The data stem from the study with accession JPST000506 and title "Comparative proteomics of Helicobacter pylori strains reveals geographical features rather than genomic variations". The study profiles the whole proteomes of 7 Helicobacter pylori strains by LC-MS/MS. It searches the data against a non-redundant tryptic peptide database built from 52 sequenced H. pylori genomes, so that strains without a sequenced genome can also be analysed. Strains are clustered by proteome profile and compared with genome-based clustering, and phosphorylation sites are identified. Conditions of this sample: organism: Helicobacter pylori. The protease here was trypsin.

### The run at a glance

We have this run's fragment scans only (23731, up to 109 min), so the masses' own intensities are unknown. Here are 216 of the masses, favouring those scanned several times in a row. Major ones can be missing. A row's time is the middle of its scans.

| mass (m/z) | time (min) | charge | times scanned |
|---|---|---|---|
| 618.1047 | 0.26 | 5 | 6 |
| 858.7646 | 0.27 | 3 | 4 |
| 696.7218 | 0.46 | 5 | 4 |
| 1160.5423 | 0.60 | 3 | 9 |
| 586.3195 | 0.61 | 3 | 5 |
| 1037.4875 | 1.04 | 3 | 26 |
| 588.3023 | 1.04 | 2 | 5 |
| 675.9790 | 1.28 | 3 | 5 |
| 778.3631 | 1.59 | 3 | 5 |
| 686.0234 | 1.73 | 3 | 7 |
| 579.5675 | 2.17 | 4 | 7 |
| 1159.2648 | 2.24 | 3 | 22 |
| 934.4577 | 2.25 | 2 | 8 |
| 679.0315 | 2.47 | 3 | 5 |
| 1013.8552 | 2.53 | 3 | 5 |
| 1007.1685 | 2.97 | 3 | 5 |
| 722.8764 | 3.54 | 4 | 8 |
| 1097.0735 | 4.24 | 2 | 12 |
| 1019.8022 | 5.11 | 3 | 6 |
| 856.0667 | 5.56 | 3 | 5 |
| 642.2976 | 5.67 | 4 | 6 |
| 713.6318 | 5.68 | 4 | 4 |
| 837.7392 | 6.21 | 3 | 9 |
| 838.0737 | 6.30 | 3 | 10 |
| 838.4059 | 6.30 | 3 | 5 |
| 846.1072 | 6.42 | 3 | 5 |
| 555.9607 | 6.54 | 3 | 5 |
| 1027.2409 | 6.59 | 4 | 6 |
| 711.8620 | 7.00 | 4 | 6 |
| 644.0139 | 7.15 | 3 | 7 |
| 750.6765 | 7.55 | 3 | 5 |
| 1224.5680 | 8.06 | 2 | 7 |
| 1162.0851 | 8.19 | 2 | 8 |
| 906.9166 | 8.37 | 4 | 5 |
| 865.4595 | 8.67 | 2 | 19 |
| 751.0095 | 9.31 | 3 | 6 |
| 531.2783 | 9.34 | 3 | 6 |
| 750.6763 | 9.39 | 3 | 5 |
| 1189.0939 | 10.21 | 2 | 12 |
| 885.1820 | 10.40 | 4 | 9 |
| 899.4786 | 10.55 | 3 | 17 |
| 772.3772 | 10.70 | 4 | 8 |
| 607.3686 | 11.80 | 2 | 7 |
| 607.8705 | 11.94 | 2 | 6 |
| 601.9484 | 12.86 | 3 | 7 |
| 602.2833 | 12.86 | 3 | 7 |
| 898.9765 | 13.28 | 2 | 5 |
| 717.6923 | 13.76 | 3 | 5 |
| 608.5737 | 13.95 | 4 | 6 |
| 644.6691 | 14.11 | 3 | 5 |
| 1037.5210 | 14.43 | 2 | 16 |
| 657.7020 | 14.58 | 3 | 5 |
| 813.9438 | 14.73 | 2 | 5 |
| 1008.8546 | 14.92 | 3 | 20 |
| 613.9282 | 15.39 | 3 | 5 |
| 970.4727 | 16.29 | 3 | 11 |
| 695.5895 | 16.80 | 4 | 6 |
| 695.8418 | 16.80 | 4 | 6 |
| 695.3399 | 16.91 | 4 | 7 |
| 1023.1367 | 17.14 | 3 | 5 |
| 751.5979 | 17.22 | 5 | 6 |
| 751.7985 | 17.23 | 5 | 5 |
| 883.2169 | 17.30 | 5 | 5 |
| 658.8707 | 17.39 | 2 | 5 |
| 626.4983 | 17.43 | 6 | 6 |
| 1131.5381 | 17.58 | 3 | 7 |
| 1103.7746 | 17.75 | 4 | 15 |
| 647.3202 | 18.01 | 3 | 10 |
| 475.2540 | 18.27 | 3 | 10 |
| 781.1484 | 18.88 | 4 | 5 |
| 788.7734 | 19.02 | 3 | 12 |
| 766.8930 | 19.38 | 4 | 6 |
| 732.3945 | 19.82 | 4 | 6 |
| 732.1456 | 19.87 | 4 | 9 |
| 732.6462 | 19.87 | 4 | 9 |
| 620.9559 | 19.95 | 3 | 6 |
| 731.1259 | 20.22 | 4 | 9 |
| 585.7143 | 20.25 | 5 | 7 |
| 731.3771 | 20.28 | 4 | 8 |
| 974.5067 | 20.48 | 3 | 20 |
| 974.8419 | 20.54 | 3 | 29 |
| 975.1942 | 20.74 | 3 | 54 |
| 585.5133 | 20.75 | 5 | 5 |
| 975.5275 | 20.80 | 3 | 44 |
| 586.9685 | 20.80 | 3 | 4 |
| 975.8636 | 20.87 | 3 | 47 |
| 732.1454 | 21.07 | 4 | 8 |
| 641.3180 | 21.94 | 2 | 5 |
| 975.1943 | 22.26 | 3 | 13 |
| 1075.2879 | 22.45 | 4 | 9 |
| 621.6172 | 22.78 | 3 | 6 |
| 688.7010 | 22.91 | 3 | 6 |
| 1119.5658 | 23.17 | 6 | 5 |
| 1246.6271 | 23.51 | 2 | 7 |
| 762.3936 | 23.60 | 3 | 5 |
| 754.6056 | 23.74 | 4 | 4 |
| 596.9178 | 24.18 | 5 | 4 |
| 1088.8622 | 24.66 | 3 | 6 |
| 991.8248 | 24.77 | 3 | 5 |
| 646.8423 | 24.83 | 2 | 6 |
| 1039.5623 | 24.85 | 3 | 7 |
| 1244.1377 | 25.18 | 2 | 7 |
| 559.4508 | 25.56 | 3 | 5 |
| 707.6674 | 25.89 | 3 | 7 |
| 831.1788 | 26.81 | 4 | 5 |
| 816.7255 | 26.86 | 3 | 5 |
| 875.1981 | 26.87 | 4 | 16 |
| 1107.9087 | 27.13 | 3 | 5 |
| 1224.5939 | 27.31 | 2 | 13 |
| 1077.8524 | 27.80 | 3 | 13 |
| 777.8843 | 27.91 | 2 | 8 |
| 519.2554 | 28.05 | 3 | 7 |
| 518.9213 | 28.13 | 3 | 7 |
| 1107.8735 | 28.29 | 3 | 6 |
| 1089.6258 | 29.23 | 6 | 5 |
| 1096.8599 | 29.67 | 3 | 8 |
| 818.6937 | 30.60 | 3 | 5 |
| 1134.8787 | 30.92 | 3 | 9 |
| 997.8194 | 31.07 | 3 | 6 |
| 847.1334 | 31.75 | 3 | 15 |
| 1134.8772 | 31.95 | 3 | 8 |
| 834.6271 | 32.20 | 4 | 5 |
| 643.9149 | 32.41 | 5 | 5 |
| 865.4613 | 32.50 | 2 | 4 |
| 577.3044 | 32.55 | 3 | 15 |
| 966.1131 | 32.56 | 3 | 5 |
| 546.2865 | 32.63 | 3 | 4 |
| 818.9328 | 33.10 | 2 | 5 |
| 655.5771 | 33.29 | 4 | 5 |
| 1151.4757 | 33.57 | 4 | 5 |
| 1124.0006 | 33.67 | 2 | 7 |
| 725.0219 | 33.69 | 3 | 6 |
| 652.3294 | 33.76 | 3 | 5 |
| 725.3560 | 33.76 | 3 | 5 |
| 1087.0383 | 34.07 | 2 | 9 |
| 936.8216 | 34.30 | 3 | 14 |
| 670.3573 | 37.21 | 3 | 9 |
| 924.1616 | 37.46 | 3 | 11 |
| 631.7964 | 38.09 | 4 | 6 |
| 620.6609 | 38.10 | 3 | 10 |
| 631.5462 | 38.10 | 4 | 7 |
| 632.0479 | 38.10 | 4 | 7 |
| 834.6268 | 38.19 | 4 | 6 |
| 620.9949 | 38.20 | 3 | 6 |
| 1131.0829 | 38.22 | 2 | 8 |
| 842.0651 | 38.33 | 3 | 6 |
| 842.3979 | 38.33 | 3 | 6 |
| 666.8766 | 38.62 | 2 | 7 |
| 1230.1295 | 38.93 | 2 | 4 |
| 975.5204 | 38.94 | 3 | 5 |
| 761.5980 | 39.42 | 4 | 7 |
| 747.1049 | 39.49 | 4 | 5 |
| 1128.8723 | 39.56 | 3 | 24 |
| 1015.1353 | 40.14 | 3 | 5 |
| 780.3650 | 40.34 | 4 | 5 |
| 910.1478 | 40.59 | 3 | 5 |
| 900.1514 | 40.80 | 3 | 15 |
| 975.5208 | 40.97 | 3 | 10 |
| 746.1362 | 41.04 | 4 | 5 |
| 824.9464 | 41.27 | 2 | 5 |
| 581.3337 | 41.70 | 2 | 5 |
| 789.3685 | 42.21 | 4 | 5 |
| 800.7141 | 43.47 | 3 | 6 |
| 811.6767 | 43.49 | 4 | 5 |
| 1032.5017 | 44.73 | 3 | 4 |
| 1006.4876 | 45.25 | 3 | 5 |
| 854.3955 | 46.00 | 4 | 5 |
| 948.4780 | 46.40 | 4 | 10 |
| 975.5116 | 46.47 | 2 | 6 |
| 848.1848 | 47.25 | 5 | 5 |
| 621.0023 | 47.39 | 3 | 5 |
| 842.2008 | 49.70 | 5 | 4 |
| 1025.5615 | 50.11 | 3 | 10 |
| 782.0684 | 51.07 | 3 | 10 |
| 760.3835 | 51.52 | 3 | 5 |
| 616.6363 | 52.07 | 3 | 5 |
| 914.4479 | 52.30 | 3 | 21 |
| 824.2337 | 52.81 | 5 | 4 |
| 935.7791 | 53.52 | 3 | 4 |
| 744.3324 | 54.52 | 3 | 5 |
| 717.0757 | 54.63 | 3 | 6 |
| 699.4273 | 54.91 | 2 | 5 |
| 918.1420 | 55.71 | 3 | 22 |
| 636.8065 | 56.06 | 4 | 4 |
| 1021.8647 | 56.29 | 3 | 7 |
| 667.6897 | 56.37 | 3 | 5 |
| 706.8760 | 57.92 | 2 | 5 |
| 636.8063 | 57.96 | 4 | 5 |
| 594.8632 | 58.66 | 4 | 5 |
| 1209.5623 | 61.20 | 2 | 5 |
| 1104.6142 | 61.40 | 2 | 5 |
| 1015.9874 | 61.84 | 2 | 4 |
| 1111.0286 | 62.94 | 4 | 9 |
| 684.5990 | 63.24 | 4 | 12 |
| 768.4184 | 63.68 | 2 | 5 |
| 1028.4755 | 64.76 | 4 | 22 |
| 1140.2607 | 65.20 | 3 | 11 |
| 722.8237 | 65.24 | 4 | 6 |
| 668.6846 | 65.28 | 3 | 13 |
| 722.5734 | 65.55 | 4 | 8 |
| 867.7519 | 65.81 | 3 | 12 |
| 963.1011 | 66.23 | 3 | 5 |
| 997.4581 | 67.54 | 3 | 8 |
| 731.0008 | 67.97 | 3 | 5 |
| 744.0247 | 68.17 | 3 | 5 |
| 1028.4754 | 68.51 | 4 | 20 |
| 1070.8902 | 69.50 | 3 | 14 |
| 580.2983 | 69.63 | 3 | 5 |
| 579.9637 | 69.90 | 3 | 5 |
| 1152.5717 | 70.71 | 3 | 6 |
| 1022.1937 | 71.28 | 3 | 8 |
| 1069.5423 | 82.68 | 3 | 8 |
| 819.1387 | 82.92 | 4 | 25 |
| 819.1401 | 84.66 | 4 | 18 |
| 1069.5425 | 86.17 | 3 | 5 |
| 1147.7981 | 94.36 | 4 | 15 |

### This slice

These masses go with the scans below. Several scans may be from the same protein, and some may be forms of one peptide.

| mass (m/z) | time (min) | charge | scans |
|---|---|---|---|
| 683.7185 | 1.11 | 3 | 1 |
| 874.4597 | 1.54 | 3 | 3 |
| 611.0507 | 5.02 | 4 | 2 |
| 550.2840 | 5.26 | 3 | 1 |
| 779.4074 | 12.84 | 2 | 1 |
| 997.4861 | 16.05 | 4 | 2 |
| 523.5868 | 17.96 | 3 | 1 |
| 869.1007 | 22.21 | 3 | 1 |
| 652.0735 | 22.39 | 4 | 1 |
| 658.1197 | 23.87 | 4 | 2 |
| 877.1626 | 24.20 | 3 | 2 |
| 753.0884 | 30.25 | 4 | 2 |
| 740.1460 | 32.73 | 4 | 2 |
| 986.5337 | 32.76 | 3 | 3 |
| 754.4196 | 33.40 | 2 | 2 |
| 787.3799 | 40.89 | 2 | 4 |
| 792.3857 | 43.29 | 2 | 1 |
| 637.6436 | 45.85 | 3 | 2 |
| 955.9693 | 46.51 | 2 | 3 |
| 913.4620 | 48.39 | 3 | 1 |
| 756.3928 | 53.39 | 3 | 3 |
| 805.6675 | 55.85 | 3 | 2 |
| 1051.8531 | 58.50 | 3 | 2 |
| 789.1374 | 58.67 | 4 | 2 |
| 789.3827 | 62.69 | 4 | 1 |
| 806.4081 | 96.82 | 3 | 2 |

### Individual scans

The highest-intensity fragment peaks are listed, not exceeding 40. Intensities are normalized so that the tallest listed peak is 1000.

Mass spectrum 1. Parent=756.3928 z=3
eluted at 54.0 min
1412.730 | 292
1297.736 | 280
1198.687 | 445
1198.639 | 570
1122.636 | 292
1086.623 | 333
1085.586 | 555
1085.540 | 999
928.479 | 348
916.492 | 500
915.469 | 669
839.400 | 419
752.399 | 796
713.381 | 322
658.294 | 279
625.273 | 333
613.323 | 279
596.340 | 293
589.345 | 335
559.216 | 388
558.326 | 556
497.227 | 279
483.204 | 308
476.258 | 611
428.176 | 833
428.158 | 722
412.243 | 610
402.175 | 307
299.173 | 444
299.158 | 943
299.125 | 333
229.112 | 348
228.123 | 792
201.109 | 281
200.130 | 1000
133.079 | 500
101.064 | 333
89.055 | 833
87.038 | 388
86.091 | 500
Peaks accounted for: 1085.540 [y9]; 1198.639 [y10]; 101.064 [y2-NH3++]
Peptide call: ISDALAINIGTLNEHTILC(cam)AK 60%; or another sequence or form 40%
From: Hydroxyethylthiazole kinase (thiM, A0A1A9HAA6), if the peptide is right

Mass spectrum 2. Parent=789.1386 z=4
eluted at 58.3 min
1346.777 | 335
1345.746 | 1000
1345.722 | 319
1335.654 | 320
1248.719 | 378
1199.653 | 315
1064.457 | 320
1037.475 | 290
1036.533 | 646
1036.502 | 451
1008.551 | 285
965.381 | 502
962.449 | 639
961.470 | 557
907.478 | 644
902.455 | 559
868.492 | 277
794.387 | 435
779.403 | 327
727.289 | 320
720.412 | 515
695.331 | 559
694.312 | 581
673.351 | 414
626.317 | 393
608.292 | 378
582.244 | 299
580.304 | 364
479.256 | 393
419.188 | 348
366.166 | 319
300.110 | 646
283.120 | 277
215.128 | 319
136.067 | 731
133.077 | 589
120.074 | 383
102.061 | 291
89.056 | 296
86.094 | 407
Peaks accounted for: 1248.719 [y11]; 1345.746 [y12]; 608.292 [b5]; 695.331 [b6]; 907.478 [b8]; 1036.533 [b9]; 1335.654 [b12]; 580.304 [a5]; 479.256 [PPNGL internal]; 86.094 [immonium L/I]
Peptide call: IEEVHSVLEPSDFYYPPNGLFFEIALK 90%
From: Replicative DNA helicase DnaB (dnaB, O25916)

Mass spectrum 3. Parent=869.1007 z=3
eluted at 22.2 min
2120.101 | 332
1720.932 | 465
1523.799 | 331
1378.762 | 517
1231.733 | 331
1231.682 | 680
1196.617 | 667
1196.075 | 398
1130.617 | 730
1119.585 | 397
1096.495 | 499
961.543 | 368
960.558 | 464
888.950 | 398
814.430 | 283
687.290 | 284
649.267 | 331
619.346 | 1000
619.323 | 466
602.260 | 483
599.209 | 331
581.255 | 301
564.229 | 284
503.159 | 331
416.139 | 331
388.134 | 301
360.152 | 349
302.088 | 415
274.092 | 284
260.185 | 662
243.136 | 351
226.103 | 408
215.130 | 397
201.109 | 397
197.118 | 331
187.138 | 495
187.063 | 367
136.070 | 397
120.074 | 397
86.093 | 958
Peaks accounted for: 619.346 [y5]; 960.558 [y8]; 1231.682 [y11]; 1378.762 [y12]; 1196.075 [y21++]; 1523.799 [y13-H2O]; 86.093 [immonium L/I]
Peptide call: ITSNADDIAYYFTGIVNKPFDIK 60%; or another sequence or form 40%
From: Ligand-gated channel (C2R72_08060, A0A2T6V3U8), if the peptide is right

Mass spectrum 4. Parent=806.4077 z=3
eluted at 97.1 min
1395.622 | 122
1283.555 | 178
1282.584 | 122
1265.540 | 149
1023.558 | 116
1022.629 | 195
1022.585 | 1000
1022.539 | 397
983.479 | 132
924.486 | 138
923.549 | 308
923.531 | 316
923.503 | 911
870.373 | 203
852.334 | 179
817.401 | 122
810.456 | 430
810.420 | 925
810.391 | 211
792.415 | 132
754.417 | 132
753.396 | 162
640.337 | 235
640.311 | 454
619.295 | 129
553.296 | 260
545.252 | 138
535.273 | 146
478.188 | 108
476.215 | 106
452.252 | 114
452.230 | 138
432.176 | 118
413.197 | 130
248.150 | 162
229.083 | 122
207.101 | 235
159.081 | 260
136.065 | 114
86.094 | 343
Peaks accounted for: 452.252 [y4]; 553.296 [y5]; 640.337 [y6]; 810.420 [y8]; 923.531 [y9]; 1022.585 [y10]; 870.373 [b8]; 983.479 [b9]; 1282.584 [b12]; 792.415 [y8-H2O]; 1265.540 [b12-NH3]; 86.094 [immonium L/I]
Peptide call: AYWGTYGALANNIVIGLSTGFTK 90%
From: a variant or close relative of Large ribosomal subunit protein uL6 (rplF, P56034)

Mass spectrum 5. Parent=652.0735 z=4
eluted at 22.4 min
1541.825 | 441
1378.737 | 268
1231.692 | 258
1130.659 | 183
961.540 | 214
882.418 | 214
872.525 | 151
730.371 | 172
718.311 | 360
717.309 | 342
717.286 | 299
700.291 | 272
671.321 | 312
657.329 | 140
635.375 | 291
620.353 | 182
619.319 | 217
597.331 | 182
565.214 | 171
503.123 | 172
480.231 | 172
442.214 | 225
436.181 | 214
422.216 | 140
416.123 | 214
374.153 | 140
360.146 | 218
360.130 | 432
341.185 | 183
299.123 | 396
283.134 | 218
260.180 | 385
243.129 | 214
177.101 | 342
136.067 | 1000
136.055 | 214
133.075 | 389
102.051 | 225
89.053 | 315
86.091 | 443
Peaks accounted for: 1130.659 [y10]; 1231.692 [y11]; 1541.825 [y13]; 717.309 [b7]; 700.291 [b7-NH3]
Peptide call: ITSNADDIAYYFTGIVNKPFDIK 60%; or another sequence or form 40%
From: Ligand-gated channel (C2R72_08060, A0A2T6V3U8), if the peptide is right

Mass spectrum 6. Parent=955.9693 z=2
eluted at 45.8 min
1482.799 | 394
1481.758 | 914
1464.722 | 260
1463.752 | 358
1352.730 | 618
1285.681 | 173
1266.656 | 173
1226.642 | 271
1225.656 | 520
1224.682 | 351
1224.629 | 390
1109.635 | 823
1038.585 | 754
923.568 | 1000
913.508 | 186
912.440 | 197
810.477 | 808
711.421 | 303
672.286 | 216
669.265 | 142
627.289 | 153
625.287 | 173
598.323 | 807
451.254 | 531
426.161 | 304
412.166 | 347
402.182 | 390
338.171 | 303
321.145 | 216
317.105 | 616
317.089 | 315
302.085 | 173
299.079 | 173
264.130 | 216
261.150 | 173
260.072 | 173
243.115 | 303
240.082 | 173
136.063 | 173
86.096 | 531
Peaks accounted for: 711.421 [y5]; 810.477 [y6]; 923.568 [y7]; 1038.585 [y8]; 1109.635 [y9]; 1224.682 [y10]; 1352.730 [y11]; 1481.758 [y12]; 317.105 [b4]; 1463.752 [y12-H2O]; 1464.722 [y12-NH3]; 86.096 [immonium L/I]
Peptide call: DSGGIEQDADIVLFLYR 99%
From: Replicative DNA helicase DnaB (dnaB, O25916)

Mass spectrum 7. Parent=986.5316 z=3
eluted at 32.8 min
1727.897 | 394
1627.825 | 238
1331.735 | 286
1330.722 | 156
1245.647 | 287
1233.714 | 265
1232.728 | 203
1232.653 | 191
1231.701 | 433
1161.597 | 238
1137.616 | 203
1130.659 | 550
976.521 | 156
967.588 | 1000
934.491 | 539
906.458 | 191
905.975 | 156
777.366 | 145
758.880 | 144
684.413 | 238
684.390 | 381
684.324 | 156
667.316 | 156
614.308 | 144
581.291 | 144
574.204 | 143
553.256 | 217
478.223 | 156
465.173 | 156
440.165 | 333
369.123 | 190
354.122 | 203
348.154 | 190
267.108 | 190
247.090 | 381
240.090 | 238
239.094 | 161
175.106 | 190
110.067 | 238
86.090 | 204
Peaks accounted for: 684.413 [y6]; 967.588 [y9]; 1130.659 [y10]; 1231.701 [y11]; 934.491 [b8]; 1627.825 [b14]; 1137.616 [b20++]; 553.256 [b5-H2O]; 1245.647 [b11-NH3]; 905.975 [b16-NH3++]
Peptide call: EQEAILHLVQTHDLVTYGLIPELIGR 60%; or another sequence or form 40%
From: ATP-dependent Clp protease ATP-binding subunit ClpX (clpX, O25926), if the peptide is right

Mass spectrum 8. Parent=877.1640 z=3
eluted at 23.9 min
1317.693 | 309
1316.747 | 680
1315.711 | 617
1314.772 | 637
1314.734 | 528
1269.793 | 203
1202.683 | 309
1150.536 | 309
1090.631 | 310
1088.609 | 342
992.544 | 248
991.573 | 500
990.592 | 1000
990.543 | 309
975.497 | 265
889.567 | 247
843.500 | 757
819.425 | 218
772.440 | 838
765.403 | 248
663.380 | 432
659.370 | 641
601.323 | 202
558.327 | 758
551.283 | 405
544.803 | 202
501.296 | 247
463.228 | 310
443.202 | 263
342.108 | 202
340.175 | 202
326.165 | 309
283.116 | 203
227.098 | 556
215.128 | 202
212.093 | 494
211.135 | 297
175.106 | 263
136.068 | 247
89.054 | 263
Peaks accounted for: 558.327 [y5]; 843.500 [y8]; 663.380 [b6]; 990.592 [b9]; 1314.772 [b12]; 601.323 [y11-NH3++]; 551.283 [PNLPE internal]
Peptide call: LLPTTHLLTPNLPEVFALTGVQVR 90%
From: hydroxymethylpyrimidine kinase (thiD, A0A7K1P0S0)

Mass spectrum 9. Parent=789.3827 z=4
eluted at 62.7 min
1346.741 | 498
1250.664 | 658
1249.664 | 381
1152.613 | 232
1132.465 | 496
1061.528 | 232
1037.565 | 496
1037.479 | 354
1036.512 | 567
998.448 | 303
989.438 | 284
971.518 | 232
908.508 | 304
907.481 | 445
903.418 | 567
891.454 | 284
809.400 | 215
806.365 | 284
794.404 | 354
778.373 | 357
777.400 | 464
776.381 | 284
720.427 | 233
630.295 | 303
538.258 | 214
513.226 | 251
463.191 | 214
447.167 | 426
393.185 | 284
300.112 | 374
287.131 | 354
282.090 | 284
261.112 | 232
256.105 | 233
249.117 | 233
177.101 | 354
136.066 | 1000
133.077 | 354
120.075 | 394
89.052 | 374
Relative to scan 2, the neutral mass is about 0.98 Da heavier. The peaks in common include scan 2's b8 and b9. Shifted by that mass: that scan's y12 to 1346.741.
Peaks accounted for: 720.427 [y6]; 1152.613 [y10]; 1249.664 [y11]; 1346.741 [y12]; 794.404 [b7]; 907.481 [b8]; 1036.512 [b9]; 776.381 [b7-H2O]
Peptide call: IEEVHSVLEPSDFYYPPN(deam)GLFFEIALK 80%; or another sequence or form 20%
From: Replicative DNA helicase DnaB (dnaB, O25916), if the peptide is right

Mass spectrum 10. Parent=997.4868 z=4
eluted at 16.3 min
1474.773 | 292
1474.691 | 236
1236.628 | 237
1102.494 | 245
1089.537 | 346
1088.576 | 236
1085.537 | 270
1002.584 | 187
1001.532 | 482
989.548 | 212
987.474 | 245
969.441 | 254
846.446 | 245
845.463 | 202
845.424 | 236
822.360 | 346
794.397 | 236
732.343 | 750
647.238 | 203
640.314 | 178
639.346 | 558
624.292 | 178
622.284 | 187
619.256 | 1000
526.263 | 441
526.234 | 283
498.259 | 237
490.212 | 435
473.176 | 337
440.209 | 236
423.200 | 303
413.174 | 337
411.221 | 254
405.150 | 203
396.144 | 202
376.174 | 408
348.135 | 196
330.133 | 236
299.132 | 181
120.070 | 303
Peaks accounted for: 376.174 [y3]; 490.212 [y4]; 619.256 [y5]; 732.343 [y6]; 845.424 [y7]; 1001.532 [y9]; 1088.576 [y10]; 299.132 [b3]; 413.174 [b4]; 526.263 [b5]; 639.346 [b6]; 1085.537 [b10]; 396.144 [b4-NH3]; 969.441 [b9-NH3]; 498.259 [a5]
Peptide call: SPNNIIPSYVITNGYRPVADLDSYTFSGVLLENNDK as its M+1 isotope 30%; or SPNNLIPSYVITNGYRPVADLDSYTFSGVLLENNDK as its M+1 isotope 30%; or SPNNIIPSYVITN(deam)GYRPVADLDSYTFSGVLLENNDK 25%
From: a variant or close relative of Membrane protein insertase YidC (yidC, A0AAE7TRM3)

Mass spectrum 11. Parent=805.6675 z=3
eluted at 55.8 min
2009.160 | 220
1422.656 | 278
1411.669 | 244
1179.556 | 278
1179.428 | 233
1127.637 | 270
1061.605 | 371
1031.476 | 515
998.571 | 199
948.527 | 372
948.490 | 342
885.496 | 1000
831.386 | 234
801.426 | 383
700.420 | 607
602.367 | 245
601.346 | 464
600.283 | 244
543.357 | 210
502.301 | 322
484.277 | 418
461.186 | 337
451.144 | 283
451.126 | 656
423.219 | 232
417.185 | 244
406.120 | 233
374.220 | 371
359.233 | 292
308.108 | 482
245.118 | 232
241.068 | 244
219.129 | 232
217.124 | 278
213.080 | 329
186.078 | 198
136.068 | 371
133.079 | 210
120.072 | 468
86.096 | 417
Peaks accounted for: none
Peptide call: no reliable match

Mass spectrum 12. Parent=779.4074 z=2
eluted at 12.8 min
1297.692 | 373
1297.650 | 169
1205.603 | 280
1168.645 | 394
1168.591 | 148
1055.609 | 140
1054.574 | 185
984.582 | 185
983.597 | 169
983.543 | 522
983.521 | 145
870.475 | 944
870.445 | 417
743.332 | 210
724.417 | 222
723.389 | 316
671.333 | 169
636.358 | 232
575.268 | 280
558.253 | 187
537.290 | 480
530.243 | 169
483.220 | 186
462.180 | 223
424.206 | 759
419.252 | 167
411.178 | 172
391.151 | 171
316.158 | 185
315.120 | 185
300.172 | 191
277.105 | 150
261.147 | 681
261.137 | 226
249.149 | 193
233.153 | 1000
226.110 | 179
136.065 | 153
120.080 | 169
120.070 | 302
Peaks accounted for: 870.475 [y7]; 983.543 [y8]; 1054.574 [y9]; 1168.645 [y10]; 1297.692 [b11]; 558.253 [b5-NH3]; 671.333 [b6-NH3]; 120.080 [immonium F]
Peptide call: LFENALFSVLYNK 90%
From: DNA replication regulator protein HobA (hobA, O25828)

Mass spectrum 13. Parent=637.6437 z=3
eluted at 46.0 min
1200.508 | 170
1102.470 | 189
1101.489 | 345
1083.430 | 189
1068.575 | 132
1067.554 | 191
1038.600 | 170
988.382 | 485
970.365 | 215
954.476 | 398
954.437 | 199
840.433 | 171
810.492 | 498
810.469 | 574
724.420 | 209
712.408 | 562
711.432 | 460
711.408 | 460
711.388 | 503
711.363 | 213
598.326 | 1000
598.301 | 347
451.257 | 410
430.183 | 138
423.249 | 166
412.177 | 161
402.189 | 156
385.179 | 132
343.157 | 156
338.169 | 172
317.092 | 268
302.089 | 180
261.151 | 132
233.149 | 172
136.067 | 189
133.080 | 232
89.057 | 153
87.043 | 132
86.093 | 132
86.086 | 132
The same neutral mass as scan 6, in a different charge state and at about the same time. The peaks in common include that scan's y5, y6 and y8.
Peaks accounted for: 598.326 [y4]; 711.408 [y5]; 810.492 [y6]; 1038.600 [y8]; 988.382 [b10]; 1101.489 [b11]; 412.177 [b5-H2O]; 970.365 [b10-H2O]
Peptide call: DSGGIEQDADIVLFLYR 90%
From: Replicative DNA helicase DnaB (dnaB, O25916)

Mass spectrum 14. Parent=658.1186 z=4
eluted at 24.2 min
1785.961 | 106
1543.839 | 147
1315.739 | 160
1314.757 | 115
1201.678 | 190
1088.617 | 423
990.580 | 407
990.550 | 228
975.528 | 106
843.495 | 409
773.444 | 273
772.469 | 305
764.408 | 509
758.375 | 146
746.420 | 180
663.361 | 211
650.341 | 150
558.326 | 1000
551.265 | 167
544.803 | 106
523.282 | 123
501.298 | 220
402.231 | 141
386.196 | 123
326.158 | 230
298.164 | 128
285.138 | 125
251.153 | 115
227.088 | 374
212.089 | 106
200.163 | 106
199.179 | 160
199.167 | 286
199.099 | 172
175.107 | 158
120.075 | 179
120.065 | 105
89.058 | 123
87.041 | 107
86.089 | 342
Same neutral mass as scan 8, at another charge and at about the same time. Recurring here: scan 8's b9, b12, y5 and y8.
Peaks accounted for: 501.298 [y4]; 251.153 [y4++]; 558.326 [y5]; 772.469 [y7]; 843.495 [y8]; 990.550 [y9]; 1315.739 [y12]; 663.361 [b6]; 990.580 [b9]; 1201.678 [b11]; 1314.757 [b12]; 975.528 [y18-NH3++]; 199.179 [a2]; 386.196 [TGVQ internal]; 650.341 [PNLPEV internal]
Peptide call: LLPTTHLLTPNLPEVFALTGVQVR 90%
From: hydroxymethylpyrimidine kinase (thiD, A0A7K1P0S0)

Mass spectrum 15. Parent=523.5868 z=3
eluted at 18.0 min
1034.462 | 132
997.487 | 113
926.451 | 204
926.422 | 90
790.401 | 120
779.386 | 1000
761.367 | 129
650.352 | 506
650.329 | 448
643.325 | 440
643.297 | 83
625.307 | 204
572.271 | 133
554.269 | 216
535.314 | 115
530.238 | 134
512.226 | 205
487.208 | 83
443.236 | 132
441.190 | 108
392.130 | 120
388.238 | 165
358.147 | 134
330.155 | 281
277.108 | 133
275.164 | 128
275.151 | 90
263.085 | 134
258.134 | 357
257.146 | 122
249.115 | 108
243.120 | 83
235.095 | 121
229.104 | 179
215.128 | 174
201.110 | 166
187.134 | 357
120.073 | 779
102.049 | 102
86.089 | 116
Peaks accounted for: 275.164 [y2]; 535.314 [y4]; 650.352 [y5]; 779.386 [y6]; 926.451 [y7]; 643.325 [b6]; 790.401 [b7]; 1034.462 [b9]; 761.367 [y6-H2O]; 625.307 [b6-H2O]
Peptide call: ALDLETFEDFIQK 90%
From: a variant or close relative of tRNA (guanine-N(7)-)-methyltransferase (trmB, A0AAE7P7W1)

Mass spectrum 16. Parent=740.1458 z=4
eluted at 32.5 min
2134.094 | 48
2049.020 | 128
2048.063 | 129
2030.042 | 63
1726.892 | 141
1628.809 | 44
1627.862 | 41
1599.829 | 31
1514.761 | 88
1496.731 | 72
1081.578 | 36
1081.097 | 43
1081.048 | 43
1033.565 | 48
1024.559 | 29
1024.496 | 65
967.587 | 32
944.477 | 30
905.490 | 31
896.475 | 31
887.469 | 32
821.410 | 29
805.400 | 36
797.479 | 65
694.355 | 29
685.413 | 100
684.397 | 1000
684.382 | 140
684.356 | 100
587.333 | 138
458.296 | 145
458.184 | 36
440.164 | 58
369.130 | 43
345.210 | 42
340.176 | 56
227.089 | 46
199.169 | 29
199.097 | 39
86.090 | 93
Peaks accounted for: 684.397 [y6]; 797.479 [y7]; 967.587 [y9]; 458.184 [b4]; 684.356 [b6]; 821.410 [b7]; 1033.565 [b9]; 1514.761 [b13]; 1627.862 [b14]; 1726.892 [b15]; 2048.063 [b18]; 1081.048 [b19++]; 1496.731 [b13-H2O]; 805.400 [b14-H2O++]; 905.490 [b16-H2O++]; 2030.042 [b18-H2O]; 1599.829 [a14]
Peptide call: EQEAILHLVQTHDLVTYGLIPELIGR 90%
From: ATP-dependent Clp protease ATP-binding subunit ClpX (clpX, O25926)

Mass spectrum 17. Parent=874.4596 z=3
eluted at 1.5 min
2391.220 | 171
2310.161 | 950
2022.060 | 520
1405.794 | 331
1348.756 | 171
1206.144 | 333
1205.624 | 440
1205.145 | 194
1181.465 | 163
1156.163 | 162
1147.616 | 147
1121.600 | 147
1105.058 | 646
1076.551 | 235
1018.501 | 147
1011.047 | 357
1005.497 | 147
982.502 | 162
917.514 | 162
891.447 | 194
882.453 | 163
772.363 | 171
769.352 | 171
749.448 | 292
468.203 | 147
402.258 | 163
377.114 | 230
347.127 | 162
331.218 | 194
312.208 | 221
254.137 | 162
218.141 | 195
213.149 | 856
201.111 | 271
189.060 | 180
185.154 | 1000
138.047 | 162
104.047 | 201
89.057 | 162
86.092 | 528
Peaks accounted for: 749.448 [y7]; 1121.600 [y10]; 1348.756 [y12]; 1405.794 [y13]; 982.502 [y18++]; 1011.047 [y19++]; 1076.551 [y20++]; 1105.058 [y21++]; 2310.161 [y22]; 1205.145 [y23++]; 2391.220 [y23-H2O]
Peptide call: IVVTGMGMINSLGLNKEDSFLAIAK 90%
From: 3-oxoacyl-[acyl-carrier-protein] synthase 2 (A0A2Z2P6C6)

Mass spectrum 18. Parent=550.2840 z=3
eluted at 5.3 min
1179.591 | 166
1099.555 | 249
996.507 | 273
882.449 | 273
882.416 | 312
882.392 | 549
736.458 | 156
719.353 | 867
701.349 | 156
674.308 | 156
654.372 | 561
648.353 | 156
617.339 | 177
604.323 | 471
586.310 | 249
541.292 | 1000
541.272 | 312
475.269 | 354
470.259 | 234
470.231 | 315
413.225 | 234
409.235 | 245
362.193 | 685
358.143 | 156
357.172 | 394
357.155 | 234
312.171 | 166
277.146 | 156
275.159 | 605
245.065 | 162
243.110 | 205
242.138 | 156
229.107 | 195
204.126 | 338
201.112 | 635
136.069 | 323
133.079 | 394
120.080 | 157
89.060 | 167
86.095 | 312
Peaks accounted for: 362.193 [y3]; 604.323 [y5]; 719.353 [y6]; 882.416 [y7]; 1179.591 [y10]; 357.172 [b3]; 470.259 [b4]; 541.292 [b5]; 654.372 [b6]; 586.310 [y5-H2O]; 701.349 [y6-H2O]; 86.095 [immonium L/I]
Peptide call: DIQIAILYDELSAK(cam) 70%; or another sequence or form 30%
From: DUF904 domain-containing protein (DD776_02260, A0A3N5C890), if the peptide is right

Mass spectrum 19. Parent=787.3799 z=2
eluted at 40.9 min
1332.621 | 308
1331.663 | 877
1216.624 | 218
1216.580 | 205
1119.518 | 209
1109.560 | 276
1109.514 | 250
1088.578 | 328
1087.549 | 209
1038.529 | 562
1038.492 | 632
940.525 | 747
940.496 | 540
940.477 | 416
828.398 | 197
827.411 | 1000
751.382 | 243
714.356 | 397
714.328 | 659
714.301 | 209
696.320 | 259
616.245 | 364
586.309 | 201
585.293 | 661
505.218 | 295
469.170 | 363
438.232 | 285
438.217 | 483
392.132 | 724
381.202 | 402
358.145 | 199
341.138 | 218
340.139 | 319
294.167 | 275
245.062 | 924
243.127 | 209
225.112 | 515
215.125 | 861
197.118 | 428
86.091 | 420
Peaks accounted for: 438.232 [y4]; 585.293 [y5]; 714.356 [y6]; 940.525 [y8]; 1216.624 [y10]; 1331.663 [y11]
Peptide call: ELDEFLLEFGSFK 99%
From: Uncharacterized protein (ATCC43526_ICEHptfs3_13, A0A060CZL8)

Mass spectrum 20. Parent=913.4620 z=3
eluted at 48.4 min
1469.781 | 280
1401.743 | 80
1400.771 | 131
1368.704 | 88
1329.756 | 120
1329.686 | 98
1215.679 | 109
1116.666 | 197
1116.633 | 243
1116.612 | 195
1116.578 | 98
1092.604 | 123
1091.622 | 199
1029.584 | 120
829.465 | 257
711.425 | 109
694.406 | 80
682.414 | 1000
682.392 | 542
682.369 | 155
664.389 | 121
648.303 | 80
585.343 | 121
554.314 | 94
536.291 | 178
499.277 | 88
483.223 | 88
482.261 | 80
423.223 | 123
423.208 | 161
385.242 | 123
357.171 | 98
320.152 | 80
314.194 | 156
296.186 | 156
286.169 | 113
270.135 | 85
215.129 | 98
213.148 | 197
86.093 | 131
Peaks accounted for: 1091.622 [y9]; 1368.704 [y11]; 1469.781 [y12]; 357.171 [b3]
Peptide call: LDQYYGVLAFVTNYPNLYDTLKK 60%; or another sequence or form 40%
From: Peptidase (AA977_02435, A0A1A9HDN1), if the peptide is right

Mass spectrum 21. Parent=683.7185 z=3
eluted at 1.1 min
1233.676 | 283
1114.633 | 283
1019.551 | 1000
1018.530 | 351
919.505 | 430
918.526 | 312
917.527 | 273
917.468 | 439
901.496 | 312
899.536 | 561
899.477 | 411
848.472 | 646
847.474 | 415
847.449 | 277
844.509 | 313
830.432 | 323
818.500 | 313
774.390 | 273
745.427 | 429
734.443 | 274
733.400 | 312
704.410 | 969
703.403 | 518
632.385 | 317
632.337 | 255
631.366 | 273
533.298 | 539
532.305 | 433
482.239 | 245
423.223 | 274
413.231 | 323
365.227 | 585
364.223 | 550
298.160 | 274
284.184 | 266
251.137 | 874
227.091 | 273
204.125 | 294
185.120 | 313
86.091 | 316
Peaks accounted for: 532.305 [y6]; 631.366 [y7]; 899.536 [y18++]; 703.403 [b6]; 899.477 [y10-H2O]; 704.410 [b6 iso1]
Peptide call: LHLPEILTLTANTVGGTLGK as its M+1 isotope 30%; or LHLPEILTLTAN(deam)TVGGTLGK 10%; or another sequence or form 60%
From: L-lactate permease (HK440_01605, A0AAE7ARE4), if the peptide is right

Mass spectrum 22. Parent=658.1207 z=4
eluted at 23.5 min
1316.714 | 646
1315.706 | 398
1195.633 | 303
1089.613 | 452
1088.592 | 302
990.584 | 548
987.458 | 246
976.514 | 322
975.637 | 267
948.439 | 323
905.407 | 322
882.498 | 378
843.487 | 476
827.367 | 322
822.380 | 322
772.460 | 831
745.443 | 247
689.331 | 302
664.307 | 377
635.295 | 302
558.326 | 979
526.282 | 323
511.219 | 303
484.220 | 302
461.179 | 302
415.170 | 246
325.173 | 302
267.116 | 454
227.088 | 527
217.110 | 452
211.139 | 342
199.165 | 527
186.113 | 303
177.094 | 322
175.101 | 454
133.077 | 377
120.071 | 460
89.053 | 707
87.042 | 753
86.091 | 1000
The same precursor as scan 14. Shared peaks include that scan's b9, y5 and y7.
Peaks accounted for: 558.326 [y5]; 772.460 [y7]; 990.584 [b9]
Peptide call: LLPTTHLLTPNLPEVFALTGVQVR 60%; or another sequence or form 40%
From: hydroxymethylpyrimidine kinase (thiD, A0A7K1P0S0), if the peptide is right

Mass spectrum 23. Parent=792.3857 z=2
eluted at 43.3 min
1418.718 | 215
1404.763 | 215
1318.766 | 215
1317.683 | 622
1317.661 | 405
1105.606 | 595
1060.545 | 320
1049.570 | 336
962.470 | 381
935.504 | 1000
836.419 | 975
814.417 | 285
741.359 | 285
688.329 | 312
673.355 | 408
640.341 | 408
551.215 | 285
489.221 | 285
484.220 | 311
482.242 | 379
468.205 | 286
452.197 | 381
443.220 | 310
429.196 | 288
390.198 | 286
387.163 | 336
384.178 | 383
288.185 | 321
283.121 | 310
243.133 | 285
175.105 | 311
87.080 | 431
Peaks accounted for: none
Peptide call: no reliable match

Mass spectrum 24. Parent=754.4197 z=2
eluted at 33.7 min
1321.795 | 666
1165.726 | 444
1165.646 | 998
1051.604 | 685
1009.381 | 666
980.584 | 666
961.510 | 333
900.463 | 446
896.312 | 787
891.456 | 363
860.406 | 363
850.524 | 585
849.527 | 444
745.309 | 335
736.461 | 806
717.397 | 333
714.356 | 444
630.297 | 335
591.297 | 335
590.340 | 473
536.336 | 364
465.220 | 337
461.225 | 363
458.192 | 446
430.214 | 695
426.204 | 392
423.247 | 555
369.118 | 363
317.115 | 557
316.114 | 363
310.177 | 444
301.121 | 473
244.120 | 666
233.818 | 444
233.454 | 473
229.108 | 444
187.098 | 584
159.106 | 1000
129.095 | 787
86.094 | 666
Peaks accounted for: 310.177 [y2]; 536.336 [y4]; 736.461 [y6]; 849.527 [y7]; 980.584 [y8]; 1051.604 [y9]; 1165.646 [y10]; 86.094 [immonium L/I]
Peptide call: SVGVNAMILSLLYK 90%
From: DNA translocase FtsK (ftsK, O25722)

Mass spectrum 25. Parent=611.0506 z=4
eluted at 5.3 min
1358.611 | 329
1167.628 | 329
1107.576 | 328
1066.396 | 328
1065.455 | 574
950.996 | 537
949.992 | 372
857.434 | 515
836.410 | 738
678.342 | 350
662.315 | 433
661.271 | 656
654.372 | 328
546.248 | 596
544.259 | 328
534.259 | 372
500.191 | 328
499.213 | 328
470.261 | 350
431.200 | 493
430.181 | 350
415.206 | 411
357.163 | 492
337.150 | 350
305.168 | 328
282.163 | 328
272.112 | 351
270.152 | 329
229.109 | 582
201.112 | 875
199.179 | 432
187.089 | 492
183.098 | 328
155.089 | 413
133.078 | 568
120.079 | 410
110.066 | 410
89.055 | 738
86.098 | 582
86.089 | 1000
Peaks accounted for: 415.206 [y3]; 546.248 [y4]; 661.271 [y5]; 1358.611 [y11]; 949.992 [y17++]; 430.181 [b5]; 857.434 [b10]; 86.098 [immonium L/I]; 120.079 [immonium F]
Peptide call: SGVDAISVGALIHQATFIDMHMK 90%
From: Probable nicotinate-nucleotide pyrophosphorylase [carboxylating] (nadC, O25909)

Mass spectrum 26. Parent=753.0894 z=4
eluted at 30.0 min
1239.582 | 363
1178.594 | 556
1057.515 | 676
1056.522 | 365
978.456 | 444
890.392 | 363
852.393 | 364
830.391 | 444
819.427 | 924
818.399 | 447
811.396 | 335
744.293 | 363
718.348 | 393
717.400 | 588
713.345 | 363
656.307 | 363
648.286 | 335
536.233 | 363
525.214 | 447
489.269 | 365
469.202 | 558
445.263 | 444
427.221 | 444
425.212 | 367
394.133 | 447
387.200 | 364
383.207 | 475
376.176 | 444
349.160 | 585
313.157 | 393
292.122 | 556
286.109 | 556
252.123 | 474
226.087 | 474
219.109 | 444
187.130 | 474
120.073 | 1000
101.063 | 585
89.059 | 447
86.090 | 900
Peaks accounted for: 376.176 [y3]; 489.269 [y4]; 469.202 [b4]
Peptide call: SSFFN(deam)SASDVFTYGVGTDVLYNFINDK as its M+1 isotope 15%; or SSFFNSASDVFTYGVGTDVLYNFINDK as its M+2 isotope 5%; or SSFFNSASDVFTYGVGTDVLYN(deam)FINDK as its M+1 isotope 5%; or another sequence or form 75%
From: Putative Outer membrane protein (A0A6F8EKS1), if the peptide is right

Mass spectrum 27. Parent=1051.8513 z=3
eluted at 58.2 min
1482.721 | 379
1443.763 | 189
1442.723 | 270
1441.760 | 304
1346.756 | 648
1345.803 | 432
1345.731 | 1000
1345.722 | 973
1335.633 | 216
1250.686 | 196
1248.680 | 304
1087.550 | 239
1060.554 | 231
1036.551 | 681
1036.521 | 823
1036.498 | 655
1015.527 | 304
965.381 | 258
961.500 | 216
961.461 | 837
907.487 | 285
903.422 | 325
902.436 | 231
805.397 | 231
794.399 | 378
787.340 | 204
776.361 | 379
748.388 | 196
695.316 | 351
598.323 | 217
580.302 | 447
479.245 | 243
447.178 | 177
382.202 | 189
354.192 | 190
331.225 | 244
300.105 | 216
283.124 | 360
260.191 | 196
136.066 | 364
Same neutral mass as scan 2, in a different charge state and at about the same time. The peaks in common include scan 2's b8, b9, b12 and y12.
Peaks accounted for: 260.191 [y2]; 1248.680 [y11]; 1345.731 [y12]; 794.399 [b7]; 907.487 [b8]; 1036.521 [b9]; 1335.633 [b12]; 1482.721 [b13]
Peptide call: IEEVHSVLEPSDFYYPPNGLFFEIALK 90%
From: Replicative DNA helicase DnaB (dnaB, O25916)

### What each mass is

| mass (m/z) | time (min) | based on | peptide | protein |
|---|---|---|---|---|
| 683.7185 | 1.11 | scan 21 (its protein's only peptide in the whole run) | LHLPEILTLTANTVGGTLGK as its M+1 isotope (only a guess) | L-lactate permease (A0AAE7ARE4), if the peptide is right (rests on one peptide) |
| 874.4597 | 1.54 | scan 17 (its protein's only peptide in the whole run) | IVVTGMGMINSLGLNKEDSFLAIAK | 3-oxoacyl-[acyl-carrier-protein] synthase 2 (A0A2Z2P6C6) (rests on one peptide) |
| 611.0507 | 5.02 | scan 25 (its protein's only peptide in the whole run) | SGVDAISVGALIHQATFIDMHMK | nadC (rests on one peptide) |
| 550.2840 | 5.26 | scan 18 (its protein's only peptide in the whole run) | DIQIAILYDELSAK(cam) (uncertain) | DUF904 domain-containing protein (A0A3N5C890), if the peptide is right (rests on one peptide) |
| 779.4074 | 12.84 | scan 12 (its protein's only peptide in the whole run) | LFENALFSVLYNK | hobA (rests on one peptide) |
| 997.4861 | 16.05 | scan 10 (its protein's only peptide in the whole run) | SPNNIIPSYVITNGYRPVADLDSYTFSGVLLENNDK as its M+1 isotope (I or L uncertain) | a variant or close relative of yidC (rests on one peptide) |
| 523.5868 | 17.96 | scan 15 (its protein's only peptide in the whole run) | ALDLETFEDFIQK | a variant or close relative of trmB (rests on one peptide) |
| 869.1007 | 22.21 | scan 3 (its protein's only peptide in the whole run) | ITSNADDIAYYFTGIVNKPFDIK (uncertain) | Ligand-gated channel (A0A2T6V3U8), if the peptide is right (rests on one peptide) |
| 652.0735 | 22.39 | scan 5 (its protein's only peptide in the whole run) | ITSNADDIAYYFTGIVNKPFDIK (uncertain) | Ligand-gated channel (A0A2T6V3U8), if the peptide is right (rests on one peptide) |
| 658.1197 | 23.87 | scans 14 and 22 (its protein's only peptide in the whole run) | LLPTTHLLTPNLPEVFALTGVQVR | thiD (rests on one peptide) |
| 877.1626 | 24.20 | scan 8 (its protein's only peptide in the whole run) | LLPTTHLLTPNLPEVFALTGVQVR | thiD (rests on one peptide) |
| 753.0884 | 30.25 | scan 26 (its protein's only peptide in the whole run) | SSFFN(deam)SASDVFTYGVGTDVLYNFINDK as its M+1 isotope (only a guess) | Putative Outer membrane protein (A0A6F8EKS1), if the peptide is right (rests on one peptide) |
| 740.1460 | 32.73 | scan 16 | EQEAILHLVQTHDLVTYGLIPELIGR | clpX |
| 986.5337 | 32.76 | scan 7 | EQEAILHLVQTHDLVTYGLIPELIGR (uncertain) | clpX, if the peptide is right |
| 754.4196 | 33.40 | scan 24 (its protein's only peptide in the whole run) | SVGVNAMILSLLYK | ftsK (rests on one peptide) |
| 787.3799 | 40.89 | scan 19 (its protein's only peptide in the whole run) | ELDEFLLEFGSFK | Uncharacterized protein (A0A060CZL8) (rests on one peptide) |
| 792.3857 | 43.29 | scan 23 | unassigned | - |
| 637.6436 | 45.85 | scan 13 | DSGGIEQDADIVLFLYR | dnaB |
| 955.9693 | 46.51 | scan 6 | DSGGIEQDADIVLFLYR | dnaB |
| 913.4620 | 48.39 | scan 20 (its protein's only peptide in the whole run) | LDQYYGVLAFVTNYPNLYDTLKK (uncertain) | Peptidase (A0A1A9HDN1), if the peptide is right (rests on one peptide) |
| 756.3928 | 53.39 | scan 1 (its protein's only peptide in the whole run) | ISDALAINIGTLNEHTILC(cam)AK (uncertain) | thiM, if the peptide is right (rests on one peptide) |
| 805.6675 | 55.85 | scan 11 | unassigned | - |
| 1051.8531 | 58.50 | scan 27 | IEEVHSVLEPSDFYYPPNGLFFEIALK | dnaB |
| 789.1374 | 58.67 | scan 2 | IEEVHSVLEPSDFYYPPNGLFFEIALK | dnaB |
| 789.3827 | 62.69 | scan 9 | IEEVHSVLEPSDFYYPPN(deam)GLFFEIALK (uncertain) | dnaB, if the peptide is right |
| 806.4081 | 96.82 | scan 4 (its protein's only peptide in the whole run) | AYWGTYGALANNIVIGLSTGFTK | a variant or close relative of rplF (rests on one peptide) |

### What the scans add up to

- Scans 2, 6, 13 and 27: 2 peptides of Replicative DNA helicase DnaB (dnaB, O25916). These scans cover residues 28-54 and 374-390 of its 488 residues. Scan 9 may belong here too.